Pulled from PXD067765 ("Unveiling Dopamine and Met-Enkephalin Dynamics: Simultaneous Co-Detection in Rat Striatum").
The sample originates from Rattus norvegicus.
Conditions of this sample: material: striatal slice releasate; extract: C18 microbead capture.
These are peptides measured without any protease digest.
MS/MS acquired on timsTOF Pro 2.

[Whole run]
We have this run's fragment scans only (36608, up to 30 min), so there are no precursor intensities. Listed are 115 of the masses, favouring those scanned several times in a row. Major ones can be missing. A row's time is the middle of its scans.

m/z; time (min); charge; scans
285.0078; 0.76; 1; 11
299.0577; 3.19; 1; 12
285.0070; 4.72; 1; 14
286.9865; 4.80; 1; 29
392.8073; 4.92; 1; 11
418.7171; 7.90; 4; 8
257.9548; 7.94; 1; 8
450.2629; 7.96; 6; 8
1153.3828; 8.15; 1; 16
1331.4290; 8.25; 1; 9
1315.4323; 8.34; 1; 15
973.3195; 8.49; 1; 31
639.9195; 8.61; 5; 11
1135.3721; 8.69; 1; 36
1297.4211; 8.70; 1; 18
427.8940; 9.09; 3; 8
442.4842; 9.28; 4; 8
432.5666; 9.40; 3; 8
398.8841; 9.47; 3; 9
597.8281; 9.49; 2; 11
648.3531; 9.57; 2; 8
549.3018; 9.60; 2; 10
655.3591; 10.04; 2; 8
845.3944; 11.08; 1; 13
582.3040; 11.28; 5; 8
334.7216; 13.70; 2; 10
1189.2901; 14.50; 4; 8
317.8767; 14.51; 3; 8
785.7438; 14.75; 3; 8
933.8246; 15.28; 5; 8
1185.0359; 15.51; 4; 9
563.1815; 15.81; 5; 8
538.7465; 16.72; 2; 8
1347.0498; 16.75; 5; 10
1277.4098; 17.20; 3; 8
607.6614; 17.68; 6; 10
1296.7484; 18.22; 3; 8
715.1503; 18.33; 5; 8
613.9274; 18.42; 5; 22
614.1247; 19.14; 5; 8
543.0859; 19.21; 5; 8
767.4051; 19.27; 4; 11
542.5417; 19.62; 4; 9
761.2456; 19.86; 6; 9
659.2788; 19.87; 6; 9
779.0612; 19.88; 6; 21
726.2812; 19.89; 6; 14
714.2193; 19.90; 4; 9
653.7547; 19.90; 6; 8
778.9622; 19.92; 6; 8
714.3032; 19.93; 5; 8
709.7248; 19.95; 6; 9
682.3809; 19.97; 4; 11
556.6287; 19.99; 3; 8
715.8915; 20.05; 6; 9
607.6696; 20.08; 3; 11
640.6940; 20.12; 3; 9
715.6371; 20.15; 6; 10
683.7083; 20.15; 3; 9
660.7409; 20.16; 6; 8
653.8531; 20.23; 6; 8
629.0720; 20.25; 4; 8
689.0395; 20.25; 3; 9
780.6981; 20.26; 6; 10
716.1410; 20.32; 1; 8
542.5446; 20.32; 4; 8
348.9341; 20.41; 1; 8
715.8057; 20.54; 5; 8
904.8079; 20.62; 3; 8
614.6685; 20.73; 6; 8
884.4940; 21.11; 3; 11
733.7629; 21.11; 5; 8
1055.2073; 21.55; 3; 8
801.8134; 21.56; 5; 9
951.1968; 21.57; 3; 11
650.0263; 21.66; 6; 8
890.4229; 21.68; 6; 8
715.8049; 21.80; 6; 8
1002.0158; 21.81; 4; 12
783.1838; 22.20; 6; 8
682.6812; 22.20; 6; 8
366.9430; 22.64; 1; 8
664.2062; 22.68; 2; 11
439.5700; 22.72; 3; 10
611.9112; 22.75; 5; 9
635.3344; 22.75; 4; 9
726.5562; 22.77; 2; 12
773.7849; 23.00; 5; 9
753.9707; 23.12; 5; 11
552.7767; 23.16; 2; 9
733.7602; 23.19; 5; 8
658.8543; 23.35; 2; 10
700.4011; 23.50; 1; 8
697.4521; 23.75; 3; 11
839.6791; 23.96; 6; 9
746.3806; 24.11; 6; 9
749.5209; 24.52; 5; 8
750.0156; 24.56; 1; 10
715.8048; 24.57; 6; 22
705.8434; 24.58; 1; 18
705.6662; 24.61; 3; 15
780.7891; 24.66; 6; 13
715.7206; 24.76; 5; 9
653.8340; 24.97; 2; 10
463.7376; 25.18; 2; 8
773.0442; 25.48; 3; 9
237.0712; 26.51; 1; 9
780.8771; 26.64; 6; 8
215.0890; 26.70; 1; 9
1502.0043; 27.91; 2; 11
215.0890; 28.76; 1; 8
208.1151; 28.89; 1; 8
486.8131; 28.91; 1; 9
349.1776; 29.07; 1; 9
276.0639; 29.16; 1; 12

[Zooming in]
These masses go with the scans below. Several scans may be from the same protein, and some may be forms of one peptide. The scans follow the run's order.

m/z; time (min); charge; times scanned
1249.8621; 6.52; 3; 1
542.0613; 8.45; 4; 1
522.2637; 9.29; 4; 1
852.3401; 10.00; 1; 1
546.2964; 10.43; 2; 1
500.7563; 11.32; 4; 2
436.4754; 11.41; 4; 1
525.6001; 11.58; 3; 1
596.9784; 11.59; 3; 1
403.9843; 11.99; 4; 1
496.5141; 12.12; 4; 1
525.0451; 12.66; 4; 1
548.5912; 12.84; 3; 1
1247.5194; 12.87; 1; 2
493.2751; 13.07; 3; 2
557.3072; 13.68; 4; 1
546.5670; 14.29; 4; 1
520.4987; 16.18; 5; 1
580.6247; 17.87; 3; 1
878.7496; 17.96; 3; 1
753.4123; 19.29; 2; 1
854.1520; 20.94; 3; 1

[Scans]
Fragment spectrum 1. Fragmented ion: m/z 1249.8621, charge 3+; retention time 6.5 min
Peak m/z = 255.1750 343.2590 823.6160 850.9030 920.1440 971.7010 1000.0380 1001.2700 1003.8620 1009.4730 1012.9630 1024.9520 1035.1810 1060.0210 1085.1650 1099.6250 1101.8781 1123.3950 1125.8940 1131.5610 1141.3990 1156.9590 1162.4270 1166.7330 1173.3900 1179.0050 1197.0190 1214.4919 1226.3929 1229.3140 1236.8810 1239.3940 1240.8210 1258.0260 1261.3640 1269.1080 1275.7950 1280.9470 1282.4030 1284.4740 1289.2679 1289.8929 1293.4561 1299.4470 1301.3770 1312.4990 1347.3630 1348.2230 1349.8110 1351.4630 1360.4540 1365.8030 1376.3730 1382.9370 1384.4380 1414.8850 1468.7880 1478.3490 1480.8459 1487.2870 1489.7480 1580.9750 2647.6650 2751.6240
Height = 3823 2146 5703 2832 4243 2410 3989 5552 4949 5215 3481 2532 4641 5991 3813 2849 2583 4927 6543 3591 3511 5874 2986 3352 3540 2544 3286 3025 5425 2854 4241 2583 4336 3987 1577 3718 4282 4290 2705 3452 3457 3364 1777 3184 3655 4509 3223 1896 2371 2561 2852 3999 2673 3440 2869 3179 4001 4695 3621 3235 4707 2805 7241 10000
Fragment assignments: no assignments
Call: no reliable match

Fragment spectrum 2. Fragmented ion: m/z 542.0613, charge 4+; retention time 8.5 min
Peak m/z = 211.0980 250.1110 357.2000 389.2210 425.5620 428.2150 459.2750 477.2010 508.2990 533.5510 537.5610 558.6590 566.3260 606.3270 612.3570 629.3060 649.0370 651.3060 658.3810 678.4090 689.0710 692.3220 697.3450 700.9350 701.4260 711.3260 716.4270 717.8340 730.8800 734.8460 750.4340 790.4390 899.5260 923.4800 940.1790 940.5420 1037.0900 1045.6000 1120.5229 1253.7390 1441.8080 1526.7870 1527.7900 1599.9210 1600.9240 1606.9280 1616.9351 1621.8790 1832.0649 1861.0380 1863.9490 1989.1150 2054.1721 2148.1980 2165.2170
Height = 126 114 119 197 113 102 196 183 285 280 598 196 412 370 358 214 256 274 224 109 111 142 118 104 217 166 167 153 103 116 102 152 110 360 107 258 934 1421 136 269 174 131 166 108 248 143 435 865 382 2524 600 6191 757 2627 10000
Fragment assignments:
b8 940.5420
b11 1253.7390
b14 1600.9240
b16 1861.0380
b17 1989.1150
b18++ 1045.6000
y15-H2O 1606.9280
b18-NH3++ 1037.0900
p-H2O++++ 537.5610
p 2165.2170
Call: QKQRGIKTTIVCPFFIKTG - 0.85

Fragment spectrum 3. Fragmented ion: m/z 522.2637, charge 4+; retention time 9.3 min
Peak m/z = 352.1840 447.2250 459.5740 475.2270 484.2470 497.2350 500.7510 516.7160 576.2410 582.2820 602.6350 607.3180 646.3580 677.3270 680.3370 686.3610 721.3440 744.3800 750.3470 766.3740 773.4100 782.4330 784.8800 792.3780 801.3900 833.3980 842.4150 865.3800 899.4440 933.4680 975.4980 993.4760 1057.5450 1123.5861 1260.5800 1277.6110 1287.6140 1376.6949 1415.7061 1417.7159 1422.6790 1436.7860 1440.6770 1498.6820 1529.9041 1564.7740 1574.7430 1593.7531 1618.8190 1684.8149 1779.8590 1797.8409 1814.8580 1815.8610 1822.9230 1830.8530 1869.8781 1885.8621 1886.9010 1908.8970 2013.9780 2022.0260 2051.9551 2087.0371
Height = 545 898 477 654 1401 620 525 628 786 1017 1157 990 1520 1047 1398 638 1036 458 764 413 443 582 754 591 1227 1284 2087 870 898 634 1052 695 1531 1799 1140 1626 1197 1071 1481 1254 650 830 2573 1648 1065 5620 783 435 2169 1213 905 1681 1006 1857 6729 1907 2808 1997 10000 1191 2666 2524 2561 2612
Fragment assignments:
y4 447.2250
y6 750.3470
y7 865.3800
y8 993.4760
y8++ 497.2350
y11 1277.6110
y12 1440.6770
y13++ 784.8800
y17 1886.9010
b7 646.3580
y5-H2O 576.2410
y11-NH3 1260.5800
y12-CH4SO 1376.6949
y12-H2O 1422.6790
y15-CH4SO 1618.8190
y15-NH3++ 833.3980
y17-CH4SO 1822.9230
y17-NH3 1869.8781
b8-NH3 792.3780
b17-NH3++ 933.4680
Call: AKGFGGKYGVQKDRM[+15.9949]DKNA - 0.90

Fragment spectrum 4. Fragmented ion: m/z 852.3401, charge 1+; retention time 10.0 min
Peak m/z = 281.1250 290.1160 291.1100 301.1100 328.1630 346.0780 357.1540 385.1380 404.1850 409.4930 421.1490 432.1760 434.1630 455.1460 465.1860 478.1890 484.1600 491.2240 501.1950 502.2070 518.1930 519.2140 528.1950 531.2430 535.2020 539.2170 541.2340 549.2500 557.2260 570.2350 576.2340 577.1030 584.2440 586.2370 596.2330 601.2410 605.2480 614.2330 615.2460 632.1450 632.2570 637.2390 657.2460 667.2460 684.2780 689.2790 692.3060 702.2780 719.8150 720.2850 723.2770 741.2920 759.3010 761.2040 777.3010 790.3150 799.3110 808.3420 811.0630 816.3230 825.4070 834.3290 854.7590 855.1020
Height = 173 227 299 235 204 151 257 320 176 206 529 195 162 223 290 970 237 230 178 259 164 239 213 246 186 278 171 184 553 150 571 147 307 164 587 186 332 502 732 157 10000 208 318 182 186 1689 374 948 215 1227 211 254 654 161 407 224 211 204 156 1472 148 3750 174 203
Fragment assignments:
y7 478.1890
y8 535.2020
y9 632.2570
y10 689.2790
b5 432.1760
b6 519.2140
b7 576.2340
b9 720.2850
b10 777.3010
y9-H2O 614.2330
b6-H2O 501.1950
b8-H2O 615.2460
b9-H2O 702.2780
b10-H2O 759.3010
a5 404.1850
a6 491.2240
p-H2O 834.3290
Call: YGPGGSGGSGG - 0.99

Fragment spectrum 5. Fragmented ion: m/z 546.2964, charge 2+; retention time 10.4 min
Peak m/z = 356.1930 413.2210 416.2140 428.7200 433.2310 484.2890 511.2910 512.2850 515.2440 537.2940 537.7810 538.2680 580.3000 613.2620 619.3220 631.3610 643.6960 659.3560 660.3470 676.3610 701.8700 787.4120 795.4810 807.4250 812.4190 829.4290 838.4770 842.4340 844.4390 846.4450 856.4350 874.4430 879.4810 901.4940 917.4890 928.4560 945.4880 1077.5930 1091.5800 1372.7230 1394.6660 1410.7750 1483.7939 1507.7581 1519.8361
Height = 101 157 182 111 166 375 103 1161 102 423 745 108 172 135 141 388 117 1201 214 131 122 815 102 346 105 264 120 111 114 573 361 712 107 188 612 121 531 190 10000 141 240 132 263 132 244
Fragment assignments:
y4 433.2310
y5 580.3000
y8 807.4250
b3 356.1930
b4 413.2210
b5 512.2850
b6 659.3560
b7 787.4120
b8 874.4430
b9 945.4880
y4-NH3 416.2140
y9-H2O 917.4890
b8-H2O 856.4350
b8-H2O++ 428.7200
b9-NH3 928.4560
a5 484.2890
a6 631.3610
a8 846.4450
p-H2O++ 537.2940
p-NH3++ 537.7810
p 1091.5800
Call: RQAGVFQSAK - 0.99

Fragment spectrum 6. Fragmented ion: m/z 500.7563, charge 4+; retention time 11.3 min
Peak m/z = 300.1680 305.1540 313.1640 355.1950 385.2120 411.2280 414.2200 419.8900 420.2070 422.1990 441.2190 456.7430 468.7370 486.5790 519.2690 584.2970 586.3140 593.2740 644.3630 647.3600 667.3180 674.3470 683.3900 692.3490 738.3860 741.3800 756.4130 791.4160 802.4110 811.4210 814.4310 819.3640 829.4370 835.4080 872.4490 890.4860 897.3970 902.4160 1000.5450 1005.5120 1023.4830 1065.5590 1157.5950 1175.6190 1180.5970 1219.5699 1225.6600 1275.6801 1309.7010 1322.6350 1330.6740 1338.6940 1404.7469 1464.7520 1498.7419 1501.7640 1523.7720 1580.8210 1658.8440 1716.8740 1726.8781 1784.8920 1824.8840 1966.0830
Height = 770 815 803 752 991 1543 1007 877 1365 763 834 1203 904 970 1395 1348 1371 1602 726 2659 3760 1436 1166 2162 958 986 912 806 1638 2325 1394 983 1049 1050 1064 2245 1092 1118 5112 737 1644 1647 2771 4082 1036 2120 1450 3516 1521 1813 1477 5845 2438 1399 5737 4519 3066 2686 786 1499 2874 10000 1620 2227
Fragment assignments:
y4 420.2070
y5 519.2690
y6 647.3600
y8 890.4860
y9 1005.5120
y11 1175.6190
y12 1338.6940
y14 1523.7720
y17 1784.8920
b14++ 741.3800
b15 1580.8210
y8-H2O 872.4490
y11-H2O 1157.5950
b7-H2O 644.3630
b14-NH3 1464.7520
Call: SKGFGGKYGIDKDKVDKSA - 0.99

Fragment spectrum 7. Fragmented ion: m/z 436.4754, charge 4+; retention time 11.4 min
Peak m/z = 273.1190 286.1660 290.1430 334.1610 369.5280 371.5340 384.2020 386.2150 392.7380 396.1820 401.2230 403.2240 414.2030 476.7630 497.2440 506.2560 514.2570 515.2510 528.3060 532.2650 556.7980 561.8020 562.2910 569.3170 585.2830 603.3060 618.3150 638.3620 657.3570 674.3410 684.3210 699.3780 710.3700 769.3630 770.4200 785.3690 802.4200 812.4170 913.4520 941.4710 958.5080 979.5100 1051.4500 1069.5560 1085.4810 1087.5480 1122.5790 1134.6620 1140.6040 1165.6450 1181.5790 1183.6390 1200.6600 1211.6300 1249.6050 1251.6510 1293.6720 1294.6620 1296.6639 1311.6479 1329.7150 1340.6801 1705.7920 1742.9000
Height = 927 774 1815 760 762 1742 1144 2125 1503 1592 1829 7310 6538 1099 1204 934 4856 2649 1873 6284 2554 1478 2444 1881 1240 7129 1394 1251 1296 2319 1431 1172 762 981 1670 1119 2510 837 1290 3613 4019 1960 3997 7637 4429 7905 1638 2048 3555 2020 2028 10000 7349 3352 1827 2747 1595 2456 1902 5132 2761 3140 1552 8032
Fragment assignments:
y2 290.1430
y3 403.2240
y4 532.2650
y5 603.3060
y6 674.3410
y7 802.4200
y8 958.5080
y9 1087.5480
y10 1200.6600
y11 1329.7150
b3 414.2030
b6 785.3690
b7 941.4710
b8 1069.5560
b9 1140.6040
b10 1211.6300
b11 1340.6801
y2-NH3 273.1190
y4-H2O 514.2570
y4-NH3 515.2510
y5-H2O 585.2830
y10-NH3 1183.6390
b9-H2O 1122.5790
b9-H2O++ 561.8020
b9-NH3++ 562.2910
a3 386.2150
p 1742.9000
Call: RQEELERKAAELDR - 0.98

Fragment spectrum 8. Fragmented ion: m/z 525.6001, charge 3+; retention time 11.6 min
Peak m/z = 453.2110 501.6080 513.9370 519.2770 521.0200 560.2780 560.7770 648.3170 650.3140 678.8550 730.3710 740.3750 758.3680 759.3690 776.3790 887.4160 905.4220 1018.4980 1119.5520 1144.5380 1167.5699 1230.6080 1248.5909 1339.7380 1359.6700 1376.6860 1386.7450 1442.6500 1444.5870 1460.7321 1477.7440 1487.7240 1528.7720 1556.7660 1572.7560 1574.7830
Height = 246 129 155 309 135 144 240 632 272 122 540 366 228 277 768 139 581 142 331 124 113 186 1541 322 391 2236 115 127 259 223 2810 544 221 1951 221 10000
Fragment assignments:
y4 519.2770
y5 648.3170
y6 776.3790
y7 905.4220
y7++ 453.2110
y8 1018.4980
y9 1119.5520
y9++ 560.2780
y10 1248.5909
y11 1376.6860
y12 1477.7440
y6-H2O 758.3680
y7-H2O 887.4160
y11-NH3 1359.6700
y12-H2O++ 730.3710
b10-NH3 1167.5699
p 1574.7830
Call: PTKETIEQEKRSE - 0.99

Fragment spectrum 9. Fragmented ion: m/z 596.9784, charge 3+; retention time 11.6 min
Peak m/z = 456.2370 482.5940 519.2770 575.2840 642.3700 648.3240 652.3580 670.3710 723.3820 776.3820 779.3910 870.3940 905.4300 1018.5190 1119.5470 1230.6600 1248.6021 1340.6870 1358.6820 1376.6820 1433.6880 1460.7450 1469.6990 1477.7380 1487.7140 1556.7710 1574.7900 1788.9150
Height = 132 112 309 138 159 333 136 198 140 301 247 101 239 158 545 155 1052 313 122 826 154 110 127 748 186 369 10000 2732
Compared with scan 8, the neutral mass is about 214.13 Da heavier. Shared peaks include scan 8's y5, y6, y7, y8, y9, y10, y11 and y12.
Fragment assignments:
y4 519.2770
y5 648.3240
y6 776.3820
y7 905.4300
y8 1018.5190
y9 1119.5470
y10 1248.6021
y11 1376.6820
y12 1477.7380
y13 1574.7900
b6 670.3710
y11-H2O 1358.6820
y12-NH3 1460.7450
y13-H2O 1556.7710
y13-NH3++ 779.3910
b6-H2O 652.3580
a6 642.3700
p 1788.9150
internal PTKE 456.2370
Call: TLPTKETIEQEKRSE - 0.99

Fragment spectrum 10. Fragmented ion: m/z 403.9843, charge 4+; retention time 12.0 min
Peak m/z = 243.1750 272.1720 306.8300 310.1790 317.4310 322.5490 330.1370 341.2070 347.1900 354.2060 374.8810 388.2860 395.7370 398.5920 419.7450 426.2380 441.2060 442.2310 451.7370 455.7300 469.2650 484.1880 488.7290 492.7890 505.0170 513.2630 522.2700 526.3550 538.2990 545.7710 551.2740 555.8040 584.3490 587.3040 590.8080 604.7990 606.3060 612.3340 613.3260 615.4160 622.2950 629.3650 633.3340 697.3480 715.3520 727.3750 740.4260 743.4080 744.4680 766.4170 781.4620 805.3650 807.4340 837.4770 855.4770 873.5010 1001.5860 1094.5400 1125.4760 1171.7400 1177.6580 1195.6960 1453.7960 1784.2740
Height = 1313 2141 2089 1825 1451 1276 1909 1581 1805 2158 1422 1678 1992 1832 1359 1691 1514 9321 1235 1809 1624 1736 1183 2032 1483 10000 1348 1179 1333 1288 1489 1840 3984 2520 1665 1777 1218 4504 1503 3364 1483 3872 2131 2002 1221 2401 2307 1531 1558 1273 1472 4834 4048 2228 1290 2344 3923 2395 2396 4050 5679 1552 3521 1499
Fragment assignments:
y3 388.2860
y5 615.4160
y6 744.4680
y7 873.5010
y8 1001.5860
y10 1171.7400
b4 442.2310
b5 513.2630
b6 612.3340
b7 740.4260
b11++ 613.3260
y2-NH3 243.1750
y7-H2O 855.4770
y8-NH3++ 492.7890
b3-NH3 310.1790
b8-H2O++ 426.2380
b10-H2O 1094.5400
b11-NH3++ 604.7990
a6 584.3490
Call: ARVDAVKEENLKLK - 0.95

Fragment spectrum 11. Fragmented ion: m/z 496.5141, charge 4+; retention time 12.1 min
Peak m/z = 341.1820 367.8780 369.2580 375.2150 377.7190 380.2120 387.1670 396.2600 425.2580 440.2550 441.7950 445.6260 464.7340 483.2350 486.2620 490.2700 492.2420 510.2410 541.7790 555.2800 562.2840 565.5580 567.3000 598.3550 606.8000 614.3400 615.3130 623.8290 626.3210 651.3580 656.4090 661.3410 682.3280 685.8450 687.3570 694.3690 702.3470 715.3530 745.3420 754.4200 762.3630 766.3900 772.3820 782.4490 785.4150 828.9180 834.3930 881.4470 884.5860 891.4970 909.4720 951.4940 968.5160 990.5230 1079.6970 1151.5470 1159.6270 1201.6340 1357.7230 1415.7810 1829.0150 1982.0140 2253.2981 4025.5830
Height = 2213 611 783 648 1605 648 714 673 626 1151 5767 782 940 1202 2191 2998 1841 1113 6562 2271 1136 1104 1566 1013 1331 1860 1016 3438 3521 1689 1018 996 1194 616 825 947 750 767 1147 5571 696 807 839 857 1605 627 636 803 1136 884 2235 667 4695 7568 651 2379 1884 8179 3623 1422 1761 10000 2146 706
Fragment assignments:
y3 341.1820
y4 440.2550
y5 555.2800
y6 626.3210
b3 369.2580
b6 754.4200
b6++ 377.7190
b8 968.5160
b9++ 541.7790
b10++ 615.3130
b11 1357.7230
b13++ 772.3820
b8-NH3 951.4940
b10-NH3++ 606.8000
p-NH3++++ 492.2420
Call: RLVDRNVDNFKADVKGH - 0.99

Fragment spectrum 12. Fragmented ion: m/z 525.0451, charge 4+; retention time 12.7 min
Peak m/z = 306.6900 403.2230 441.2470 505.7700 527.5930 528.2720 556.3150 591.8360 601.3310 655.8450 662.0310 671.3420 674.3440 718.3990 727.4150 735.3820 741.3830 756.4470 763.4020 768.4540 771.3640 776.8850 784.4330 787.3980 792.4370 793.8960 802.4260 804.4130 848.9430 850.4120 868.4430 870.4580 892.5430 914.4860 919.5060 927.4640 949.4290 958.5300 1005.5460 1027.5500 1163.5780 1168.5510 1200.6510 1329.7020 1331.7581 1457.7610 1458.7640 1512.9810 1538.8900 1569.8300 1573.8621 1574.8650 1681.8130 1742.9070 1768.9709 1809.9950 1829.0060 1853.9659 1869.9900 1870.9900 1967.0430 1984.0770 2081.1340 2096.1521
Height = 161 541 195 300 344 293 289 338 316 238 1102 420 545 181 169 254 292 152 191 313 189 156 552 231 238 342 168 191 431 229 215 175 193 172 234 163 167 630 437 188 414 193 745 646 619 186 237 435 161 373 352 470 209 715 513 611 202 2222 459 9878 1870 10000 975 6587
Relative to scan 7, the neutral mass is about 354.28 Da heavier. Shared peaks include scan 7's y3, y6, y7, y8, y10 and y11.
Fragment assignments:
y3 403.2230
y6 674.3440
y7 802.4260
y8 958.5300
y10 1200.6510
y11 1329.7020
y12 1458.7640
y13++ 793.8960
y14 1742.9070
y15 1870.9900
y16 1984.0770
y16+++ 662.0310
b6 768.4540
y7-H2O 784.4330
y10-H2O++ 591.8360
y15-NH3 1853.9659
y15-NH3++ 927.4640
y16-NH3 1967.0430
internal ELER 528.2720
Call: LLKRQEELERKAAELDR - 0.99

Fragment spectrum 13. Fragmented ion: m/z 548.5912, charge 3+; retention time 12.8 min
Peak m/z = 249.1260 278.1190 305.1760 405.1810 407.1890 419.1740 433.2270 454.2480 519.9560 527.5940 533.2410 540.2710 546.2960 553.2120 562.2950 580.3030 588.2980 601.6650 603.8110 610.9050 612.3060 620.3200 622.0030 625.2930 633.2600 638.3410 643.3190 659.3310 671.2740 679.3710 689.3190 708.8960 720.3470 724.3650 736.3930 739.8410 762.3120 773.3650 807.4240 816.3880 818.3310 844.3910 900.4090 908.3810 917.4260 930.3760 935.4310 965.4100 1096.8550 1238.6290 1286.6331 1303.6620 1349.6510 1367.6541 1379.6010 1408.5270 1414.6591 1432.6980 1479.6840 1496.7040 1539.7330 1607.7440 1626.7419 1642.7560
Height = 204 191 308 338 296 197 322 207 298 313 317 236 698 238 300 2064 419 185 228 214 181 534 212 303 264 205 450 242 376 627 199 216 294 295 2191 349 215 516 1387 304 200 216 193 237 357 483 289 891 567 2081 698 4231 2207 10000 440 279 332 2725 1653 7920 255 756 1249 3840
Compared with scan 5, the neutral mass is about 552.17 Da heavier. The peaks in common include that scan's y4, y5 and y8. Shifted by that mass: scan 5's b3 to 908.3810 (b7 here), b4 to 965.4100 (b8 here).
Fragment assignments:
y3 305.1760
y4 433.2270
y5 580.3030
y6 679.3710
y7 736.3930
y8 807.4240
y10++ 546.2960
y11 1238.6290
y12 1367.6541
y13 1496.7040
b6++ 419.1740
b7 908.3810
b8 965.4100
y5-H2O 562.2950
y12-CH4SO 1303.6620
y12-H2O 1349.6510
y13-CH4SO 1432.6980
y13-H2O++ 739.8410
b7-CH4SO 844.3910
b13-H2O 1479.6840
a2 249.1260
Call: FEEM[+15.9949]RQAGVFQSAK - 0.99

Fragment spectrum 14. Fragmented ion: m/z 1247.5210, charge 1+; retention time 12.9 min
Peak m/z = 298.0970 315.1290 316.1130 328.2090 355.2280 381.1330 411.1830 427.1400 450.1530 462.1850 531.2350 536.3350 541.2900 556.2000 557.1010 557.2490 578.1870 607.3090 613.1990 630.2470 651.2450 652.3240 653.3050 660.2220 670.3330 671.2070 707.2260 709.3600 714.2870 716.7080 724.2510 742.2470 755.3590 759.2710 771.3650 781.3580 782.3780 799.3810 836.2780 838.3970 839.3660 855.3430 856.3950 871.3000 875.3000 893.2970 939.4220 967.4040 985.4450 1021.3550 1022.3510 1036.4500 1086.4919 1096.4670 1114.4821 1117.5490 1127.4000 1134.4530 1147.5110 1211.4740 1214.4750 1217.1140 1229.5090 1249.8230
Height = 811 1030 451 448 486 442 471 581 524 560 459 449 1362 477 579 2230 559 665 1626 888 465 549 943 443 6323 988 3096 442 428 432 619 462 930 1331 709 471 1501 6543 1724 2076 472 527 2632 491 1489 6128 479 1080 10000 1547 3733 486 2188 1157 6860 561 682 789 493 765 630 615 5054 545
Fragment assignments:
y5 578.1870
y6 707.2260
y7 836.2780
y8 893.2970
y9 1021.3550
y10 1134.4530
b3 355.2280
b5 541.2900
b6 670.3330
b7 799.3810
b8 856.3950
b9 985.4450
b10 1114.4821
y8-H2O 875.3000
b6-H2O 652.3240
b6-NH3 653.3050
b7-H2O 781.3580
b8-H2O 838.3970
b8-NH3 839.3660
b9-H2O 967.4040
b10-H2O 1096.4670
a10 1086.4919
p-H2O 1229.5090
internal GEE-H2O 298.0970
internal QGE 315.1290
internal GEE 316.1130
Call: LLQGEEEGEED - 0.99

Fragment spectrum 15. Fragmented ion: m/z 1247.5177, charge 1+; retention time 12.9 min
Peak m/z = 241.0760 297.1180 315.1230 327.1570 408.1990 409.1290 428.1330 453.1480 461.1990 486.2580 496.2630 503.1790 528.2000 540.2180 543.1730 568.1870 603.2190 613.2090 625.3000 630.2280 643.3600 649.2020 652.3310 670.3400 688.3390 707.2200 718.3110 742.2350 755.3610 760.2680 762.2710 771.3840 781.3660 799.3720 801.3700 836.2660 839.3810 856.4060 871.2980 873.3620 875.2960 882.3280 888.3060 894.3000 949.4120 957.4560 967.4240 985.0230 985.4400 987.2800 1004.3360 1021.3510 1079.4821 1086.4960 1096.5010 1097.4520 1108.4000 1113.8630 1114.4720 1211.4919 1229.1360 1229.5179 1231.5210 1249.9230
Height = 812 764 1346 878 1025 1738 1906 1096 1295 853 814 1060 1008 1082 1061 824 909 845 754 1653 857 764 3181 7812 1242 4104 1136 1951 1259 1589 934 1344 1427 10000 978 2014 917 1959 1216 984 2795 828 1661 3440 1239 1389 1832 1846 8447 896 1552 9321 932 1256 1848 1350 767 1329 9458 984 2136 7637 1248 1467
The same precursor as scan 14 and at about the same time. Shared peaks include scan 14's b6, b7, b8, b9, b10, y6, y7 and y9.
Fragment assignments:
y6 707.2200
y7 836.2660
y9 1021.3510
b6 670.3400
b7 799.3720
b8 856.4060
b9 985.4400
b10 1114.4720
y8-H2O 875.2960
y9-NH3 1004.3360
b6-H2O 652.3310
b7-H2O 781.3660
b8-NH3 839.3810
b9-H2O 967.4240
b10-NH3 1097.4520
a7 771.3840
a10 1086.4960
p-H2O 1229.5179
internal QGE-H2O 297.1180
internal QGE 315.1230
Call: LLQGEEEGEED - 0.98

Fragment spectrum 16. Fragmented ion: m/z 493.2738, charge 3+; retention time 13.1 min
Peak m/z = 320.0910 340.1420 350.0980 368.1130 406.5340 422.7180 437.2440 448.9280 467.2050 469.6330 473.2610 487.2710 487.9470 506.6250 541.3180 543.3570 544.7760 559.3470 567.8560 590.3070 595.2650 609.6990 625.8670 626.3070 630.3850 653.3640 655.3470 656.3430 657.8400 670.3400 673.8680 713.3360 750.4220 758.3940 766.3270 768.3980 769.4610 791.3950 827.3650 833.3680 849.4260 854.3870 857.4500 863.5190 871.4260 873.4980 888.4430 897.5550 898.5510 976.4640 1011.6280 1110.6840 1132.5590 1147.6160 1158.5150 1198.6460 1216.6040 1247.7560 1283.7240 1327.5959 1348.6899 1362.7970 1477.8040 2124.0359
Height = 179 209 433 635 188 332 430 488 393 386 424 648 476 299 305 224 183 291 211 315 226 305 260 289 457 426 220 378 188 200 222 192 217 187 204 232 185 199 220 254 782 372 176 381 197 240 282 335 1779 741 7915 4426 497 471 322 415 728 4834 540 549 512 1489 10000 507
Fragment assignments:
y5 559.3470
y6 630.3850
y9 1011.6280
y10 1110.6840
y11 1247.7560
y12 1362.7970
b3 368.1130
b12++ 673.8680
y5-H2O 541.3180
y7-NH3 769.4610
y8-NH3 897.5550
b3-H2O 350.0980
b11-NH3 1216.6040
p-H2O+++ 487.2710
p 1477.8040
Call: DDHVPKRASARIL - 0.99

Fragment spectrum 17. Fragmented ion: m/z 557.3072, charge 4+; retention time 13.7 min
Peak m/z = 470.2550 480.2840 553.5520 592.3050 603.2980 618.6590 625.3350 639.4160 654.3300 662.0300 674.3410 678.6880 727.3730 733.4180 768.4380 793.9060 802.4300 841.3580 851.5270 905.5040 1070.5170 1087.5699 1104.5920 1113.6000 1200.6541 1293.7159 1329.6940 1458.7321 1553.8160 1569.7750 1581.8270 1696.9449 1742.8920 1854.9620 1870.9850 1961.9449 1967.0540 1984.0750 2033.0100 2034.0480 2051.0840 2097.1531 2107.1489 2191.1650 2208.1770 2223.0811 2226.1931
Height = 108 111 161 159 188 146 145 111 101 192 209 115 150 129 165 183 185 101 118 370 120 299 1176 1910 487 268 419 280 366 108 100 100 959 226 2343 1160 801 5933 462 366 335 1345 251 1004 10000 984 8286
Against scan 12, this peptide measures about 129.05 Da heavier. The peaks in common include that scan's y10, y11, y12, y13++, y14, y15, y16 and y16+++. Moved by the same mass: that scan's y8 to 1087.5699 (y9 here).
Fragment assignments:
y5 603.2980
y6 674.3410
y7 802.4300
y9 1087.5699
y10 1200.6541
y11 1329.6940
y12 1458.7321
y13++ 793.9060
y14 1742.8920
y15 1870.9850
y16 1984.0750
y16+++ 662.0300
y17 2097.1531
y13-NH3 1569.7750
y16-NH3 1967.0540
p++ 1113.6000
p 2226.1931
Call: ELLKRQEELERKAAELDR - 0.99

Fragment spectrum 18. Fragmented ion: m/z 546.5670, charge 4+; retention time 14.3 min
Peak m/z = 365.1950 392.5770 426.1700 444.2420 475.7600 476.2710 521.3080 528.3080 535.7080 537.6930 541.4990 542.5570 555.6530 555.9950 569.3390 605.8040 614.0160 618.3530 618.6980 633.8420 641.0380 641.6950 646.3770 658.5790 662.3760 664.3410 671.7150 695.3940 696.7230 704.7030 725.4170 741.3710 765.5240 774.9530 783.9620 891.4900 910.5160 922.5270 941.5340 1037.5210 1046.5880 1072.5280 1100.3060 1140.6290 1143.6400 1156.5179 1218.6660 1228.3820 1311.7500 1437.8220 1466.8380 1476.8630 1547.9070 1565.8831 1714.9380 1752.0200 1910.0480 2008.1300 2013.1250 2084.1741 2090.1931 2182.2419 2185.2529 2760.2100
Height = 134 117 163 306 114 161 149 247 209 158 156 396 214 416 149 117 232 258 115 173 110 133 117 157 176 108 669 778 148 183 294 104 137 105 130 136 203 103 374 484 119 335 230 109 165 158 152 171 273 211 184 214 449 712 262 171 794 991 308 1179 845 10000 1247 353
Fragment assignments:
y6 618.3530
y10 1046.5880
y12 1311.7500
y15 1714.9380
y18 2013.1250
y18+++ 671.7150
y19 2084.1741
y19+++ 695.3940
b10++ 569.3390
b13 1437.8220
b14 1565.8831
b15+++ 555.6530
b16 1752.0200
y7-NH3++ 365.1950
b12-H2O++ 646.3770
b14-H2O 1547.9070
b14-NH3++ 774.9530
b19-H2O 2090.1931
internal KVSE 444.2420
b15+++ isotope 555.9950
Call: VAGLKKQFHKATQKVSEKVG - 0.90

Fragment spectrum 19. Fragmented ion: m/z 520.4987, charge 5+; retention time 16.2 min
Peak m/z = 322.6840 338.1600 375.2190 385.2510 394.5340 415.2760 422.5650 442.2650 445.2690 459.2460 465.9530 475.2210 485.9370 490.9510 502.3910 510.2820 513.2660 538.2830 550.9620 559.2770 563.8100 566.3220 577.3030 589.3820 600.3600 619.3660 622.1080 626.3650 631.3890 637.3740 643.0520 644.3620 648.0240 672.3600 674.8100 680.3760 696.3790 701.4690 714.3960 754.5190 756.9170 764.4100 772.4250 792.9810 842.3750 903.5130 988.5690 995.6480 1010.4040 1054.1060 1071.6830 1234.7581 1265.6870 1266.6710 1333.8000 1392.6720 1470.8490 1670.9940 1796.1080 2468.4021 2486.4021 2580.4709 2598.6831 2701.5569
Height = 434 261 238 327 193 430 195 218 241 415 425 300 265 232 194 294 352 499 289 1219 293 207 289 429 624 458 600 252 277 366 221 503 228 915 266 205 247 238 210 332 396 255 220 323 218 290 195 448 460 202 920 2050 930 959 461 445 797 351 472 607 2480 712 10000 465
Fragment assignments:
y6 701.4690
y7++ 415.2760
y9 1071.6830
y10 1234.7581
y11 1333.8000
y11+++ 445.2690
y12 1470.8490
y12+++ 490.9510
y14 1670.9940
y15+++ 600.3600
y16+++ 643.0520
b5 559.2770
b6 672.3600
b11 1265.6870
b11+++ 422.5650
b13++ 764.4100
y4-H2O 442.2650
y21-NH3 2468.4021
a6 644.3620
internal KQK 385.2510
b11 isotope 1266.6710
Call: ISRDSIQKSLHVYLEKLKQKKG - 0.90

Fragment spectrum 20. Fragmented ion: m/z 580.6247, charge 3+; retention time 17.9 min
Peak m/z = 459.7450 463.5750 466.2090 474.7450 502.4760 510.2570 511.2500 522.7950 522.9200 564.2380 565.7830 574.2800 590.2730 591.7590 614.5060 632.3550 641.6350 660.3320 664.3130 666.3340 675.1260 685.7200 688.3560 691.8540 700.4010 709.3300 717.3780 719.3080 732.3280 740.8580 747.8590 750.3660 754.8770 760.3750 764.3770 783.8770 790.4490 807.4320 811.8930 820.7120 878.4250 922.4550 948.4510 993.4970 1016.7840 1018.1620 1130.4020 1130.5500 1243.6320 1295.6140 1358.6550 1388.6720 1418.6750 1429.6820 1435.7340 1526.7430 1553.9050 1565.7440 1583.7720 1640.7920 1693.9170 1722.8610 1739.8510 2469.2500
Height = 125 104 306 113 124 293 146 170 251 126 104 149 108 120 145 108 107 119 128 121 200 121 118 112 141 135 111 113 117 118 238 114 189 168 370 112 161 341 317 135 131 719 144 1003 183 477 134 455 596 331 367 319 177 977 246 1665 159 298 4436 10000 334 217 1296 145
Fragment assignments:
y7 807.4320
y8 922.4550
y9 993.4970
y10 1130.5500
y10++ 565.7830
y11 1243.6320
y12 1358.6550
y13 1429.6820
y14 1526.7430
y15 1583.7720
y16 1640.7920
y5-NH3 564.2380
y14-H2O++ 754.8770
y15-H2O 1565.7440
y15-NH3++ 783.8770
y16-H2O++ 811.8930
p 1739.8510
Call: VGGPADLHADLLRGDSF - 0.99

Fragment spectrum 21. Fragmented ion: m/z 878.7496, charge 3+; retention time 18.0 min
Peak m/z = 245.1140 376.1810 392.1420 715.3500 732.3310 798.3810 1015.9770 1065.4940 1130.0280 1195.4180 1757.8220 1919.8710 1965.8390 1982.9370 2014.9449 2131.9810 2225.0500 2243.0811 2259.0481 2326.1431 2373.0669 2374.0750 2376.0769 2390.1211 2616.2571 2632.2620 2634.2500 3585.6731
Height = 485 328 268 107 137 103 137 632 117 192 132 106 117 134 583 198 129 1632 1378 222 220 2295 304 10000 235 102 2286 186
Fragment assignments:
y2 245.1140
y3 392.1420
y16 1919.8710
y19 2259.0481
y19++ 1130.0280
y20 2374.0750
b3 376.1810
b6 715.3500
b17++ 1015.9770
b18++ 1065.4940
b19 2243.0811
b20 2390.1211
y17-H2O 2014.9449
b19-H2O 2225.0500
b20-CH4SO 2326.1431
b20-NH3 2373.0669
p 2634.2500
Call: FIDPELQRSWEEKEGEGVLM[+15.9949]PE - 0.90

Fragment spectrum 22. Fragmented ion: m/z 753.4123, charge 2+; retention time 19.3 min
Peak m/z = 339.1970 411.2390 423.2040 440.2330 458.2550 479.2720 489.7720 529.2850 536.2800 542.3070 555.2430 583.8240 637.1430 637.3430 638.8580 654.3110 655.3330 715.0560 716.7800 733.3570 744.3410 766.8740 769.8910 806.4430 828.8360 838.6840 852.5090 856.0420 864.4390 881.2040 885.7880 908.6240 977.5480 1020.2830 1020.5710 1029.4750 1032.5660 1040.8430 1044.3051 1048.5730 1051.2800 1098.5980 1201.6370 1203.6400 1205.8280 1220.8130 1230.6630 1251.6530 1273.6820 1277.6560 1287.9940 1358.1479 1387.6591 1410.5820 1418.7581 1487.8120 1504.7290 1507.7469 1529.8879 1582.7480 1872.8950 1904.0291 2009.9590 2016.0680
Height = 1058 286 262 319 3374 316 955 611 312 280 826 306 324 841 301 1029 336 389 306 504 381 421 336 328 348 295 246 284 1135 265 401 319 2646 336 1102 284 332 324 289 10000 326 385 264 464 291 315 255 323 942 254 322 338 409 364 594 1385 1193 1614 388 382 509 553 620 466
Fragment assignments:
y5 458.2550
y6 529.2850
y9 852.5090
b4 440.2330
b5 555.2430
b6 654.3110
b8 864.4390
b9 977.5480
b10 1048.5730
b13 1273.6820
b13++ 637.3430
b4-NH3 423.2040
b7-H2O 733.3570
a10 1020.5710
internal LAPG 339.1970
Call: RAPDDVPLLAPGALT - 0.99

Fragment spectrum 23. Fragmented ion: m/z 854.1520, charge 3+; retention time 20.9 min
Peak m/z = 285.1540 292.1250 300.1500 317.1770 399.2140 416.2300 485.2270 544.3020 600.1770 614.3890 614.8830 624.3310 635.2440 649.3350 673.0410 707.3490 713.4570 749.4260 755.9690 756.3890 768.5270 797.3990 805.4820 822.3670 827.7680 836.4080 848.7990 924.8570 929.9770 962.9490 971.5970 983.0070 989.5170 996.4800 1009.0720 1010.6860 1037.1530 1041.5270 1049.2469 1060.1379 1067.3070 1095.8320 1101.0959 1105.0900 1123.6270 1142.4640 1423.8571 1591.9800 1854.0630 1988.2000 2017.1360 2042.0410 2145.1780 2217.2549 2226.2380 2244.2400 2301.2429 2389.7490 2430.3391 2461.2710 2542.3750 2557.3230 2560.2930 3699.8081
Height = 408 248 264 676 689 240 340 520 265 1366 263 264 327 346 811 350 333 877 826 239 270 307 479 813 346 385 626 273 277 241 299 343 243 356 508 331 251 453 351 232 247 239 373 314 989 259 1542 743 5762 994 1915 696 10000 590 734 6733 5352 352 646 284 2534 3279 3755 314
Fragment assignments:
y3 317.1770
y4 416.2300
y5 544.3020
y6 707.3490
y7 836.4080
y17++ 989.5170
y21 2461.2710
b10++ 614.3890
b12 1423.8571
b13++ 755.9690
b14++ 805.4820
b16 1854.0630
b17 2017.1360
b17++ 1009.0720
b18 2145.1780
b19 2244.2400
b20 2301.2429
y3-NH3 300.1500
y4-NH3 399.2140
y19-H2O 2217.2549
b14-H2O 1591.9800
b19-H2O 2226.2380
internal QVG 285.1540
internal YQ 292.1250
b10++ isotope 614.8830
Call: VLLKEYRVILPVSVDEYQVGQL - 0.99

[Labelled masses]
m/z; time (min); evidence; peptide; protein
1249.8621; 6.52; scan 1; not assigned; -
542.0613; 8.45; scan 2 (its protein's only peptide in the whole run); QKQRGIKTTIVCPFFIKTG; Sdr16c5 (rests on one peptide)
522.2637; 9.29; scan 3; AKGFGGKYGVQKDRM[+15.9949]DKNA; Cttn
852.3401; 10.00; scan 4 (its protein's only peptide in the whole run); YGPGGSGGSGG; Hnrnpa2b1 (rests on one peptide)
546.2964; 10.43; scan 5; RQAGVFQSAK; Cox6c2
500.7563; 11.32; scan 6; SKGFGGKYGIDKDKVDKSA; Cttn
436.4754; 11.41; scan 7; RQEELERKAAELDR; Scamp1
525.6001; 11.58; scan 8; PTKETIEQEKRSE; Tmsb10
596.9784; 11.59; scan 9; TLPTKETIEQEKRSE; Tmsb10
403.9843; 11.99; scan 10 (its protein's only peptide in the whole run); ARVDAVKEENLKLK; Scoc (rests on one peptide)
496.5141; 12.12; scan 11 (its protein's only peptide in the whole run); RLVDRNVDNFKADVKGH; Itih3 (rests on one peptide)
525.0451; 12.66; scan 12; LLKRQEELERKAAELDR; Scamp1
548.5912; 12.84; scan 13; FEEM[+15.9949]RQAGVFQSAK; Cox6c2
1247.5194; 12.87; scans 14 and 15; LLQGEEEGEED; RCG49429 (A6J305)
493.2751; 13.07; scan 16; DDHVPKRASARIL; Dpysl5
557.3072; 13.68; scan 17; ELLKRQEELERKAAELDR; Scamp1
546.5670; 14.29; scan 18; VAGLKKQFHKATQKVSEKVG; Sh3gl2
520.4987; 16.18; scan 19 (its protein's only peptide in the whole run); ISRDSIQKSLHVYLEKLKQKKG; Eci1 (rests on one peptide)
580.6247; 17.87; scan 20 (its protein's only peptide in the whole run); VGGPADLHADLLRGDSF; Aldh5a1 (rests on one peptide)
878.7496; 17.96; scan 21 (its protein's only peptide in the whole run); FIDPELQRSWEEKEGEGVLM[+15.9949]PE; Trh (rests on one peptide)
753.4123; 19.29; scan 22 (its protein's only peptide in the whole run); RAPDDVPLLAPGALT; Nlgn2 (rests on one peptide)
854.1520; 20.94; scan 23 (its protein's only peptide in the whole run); VLLKEYRVILPVSVDEYQVGQL; Pitpna (rests on one peptide)

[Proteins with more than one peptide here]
- Scans 3 and 6: 2 peptides of Src substrate cortactin (Cttn, Q66HL2). These scans cover residues 192-210 and 266-284 of its 509 residues.
- Scans 5 and 13: 2 peptides of Cytochrome c oxidase subunit 6C-2 (Cox6c2, P11951). These scans cover residues 63-76 of its 76 residues.
- Scans 7, 12 and 17: 3 peptides of Secretory carrier-associated membrane protein 1 (Scamp1, P56603). These scans cover residues 86-103 of its 338 residues.
- Scans 8 and 9: 2 peptides of Thymosin beta-10 (Tmsb10, P63312). These scans cover residues 28-42 of its 44 residues.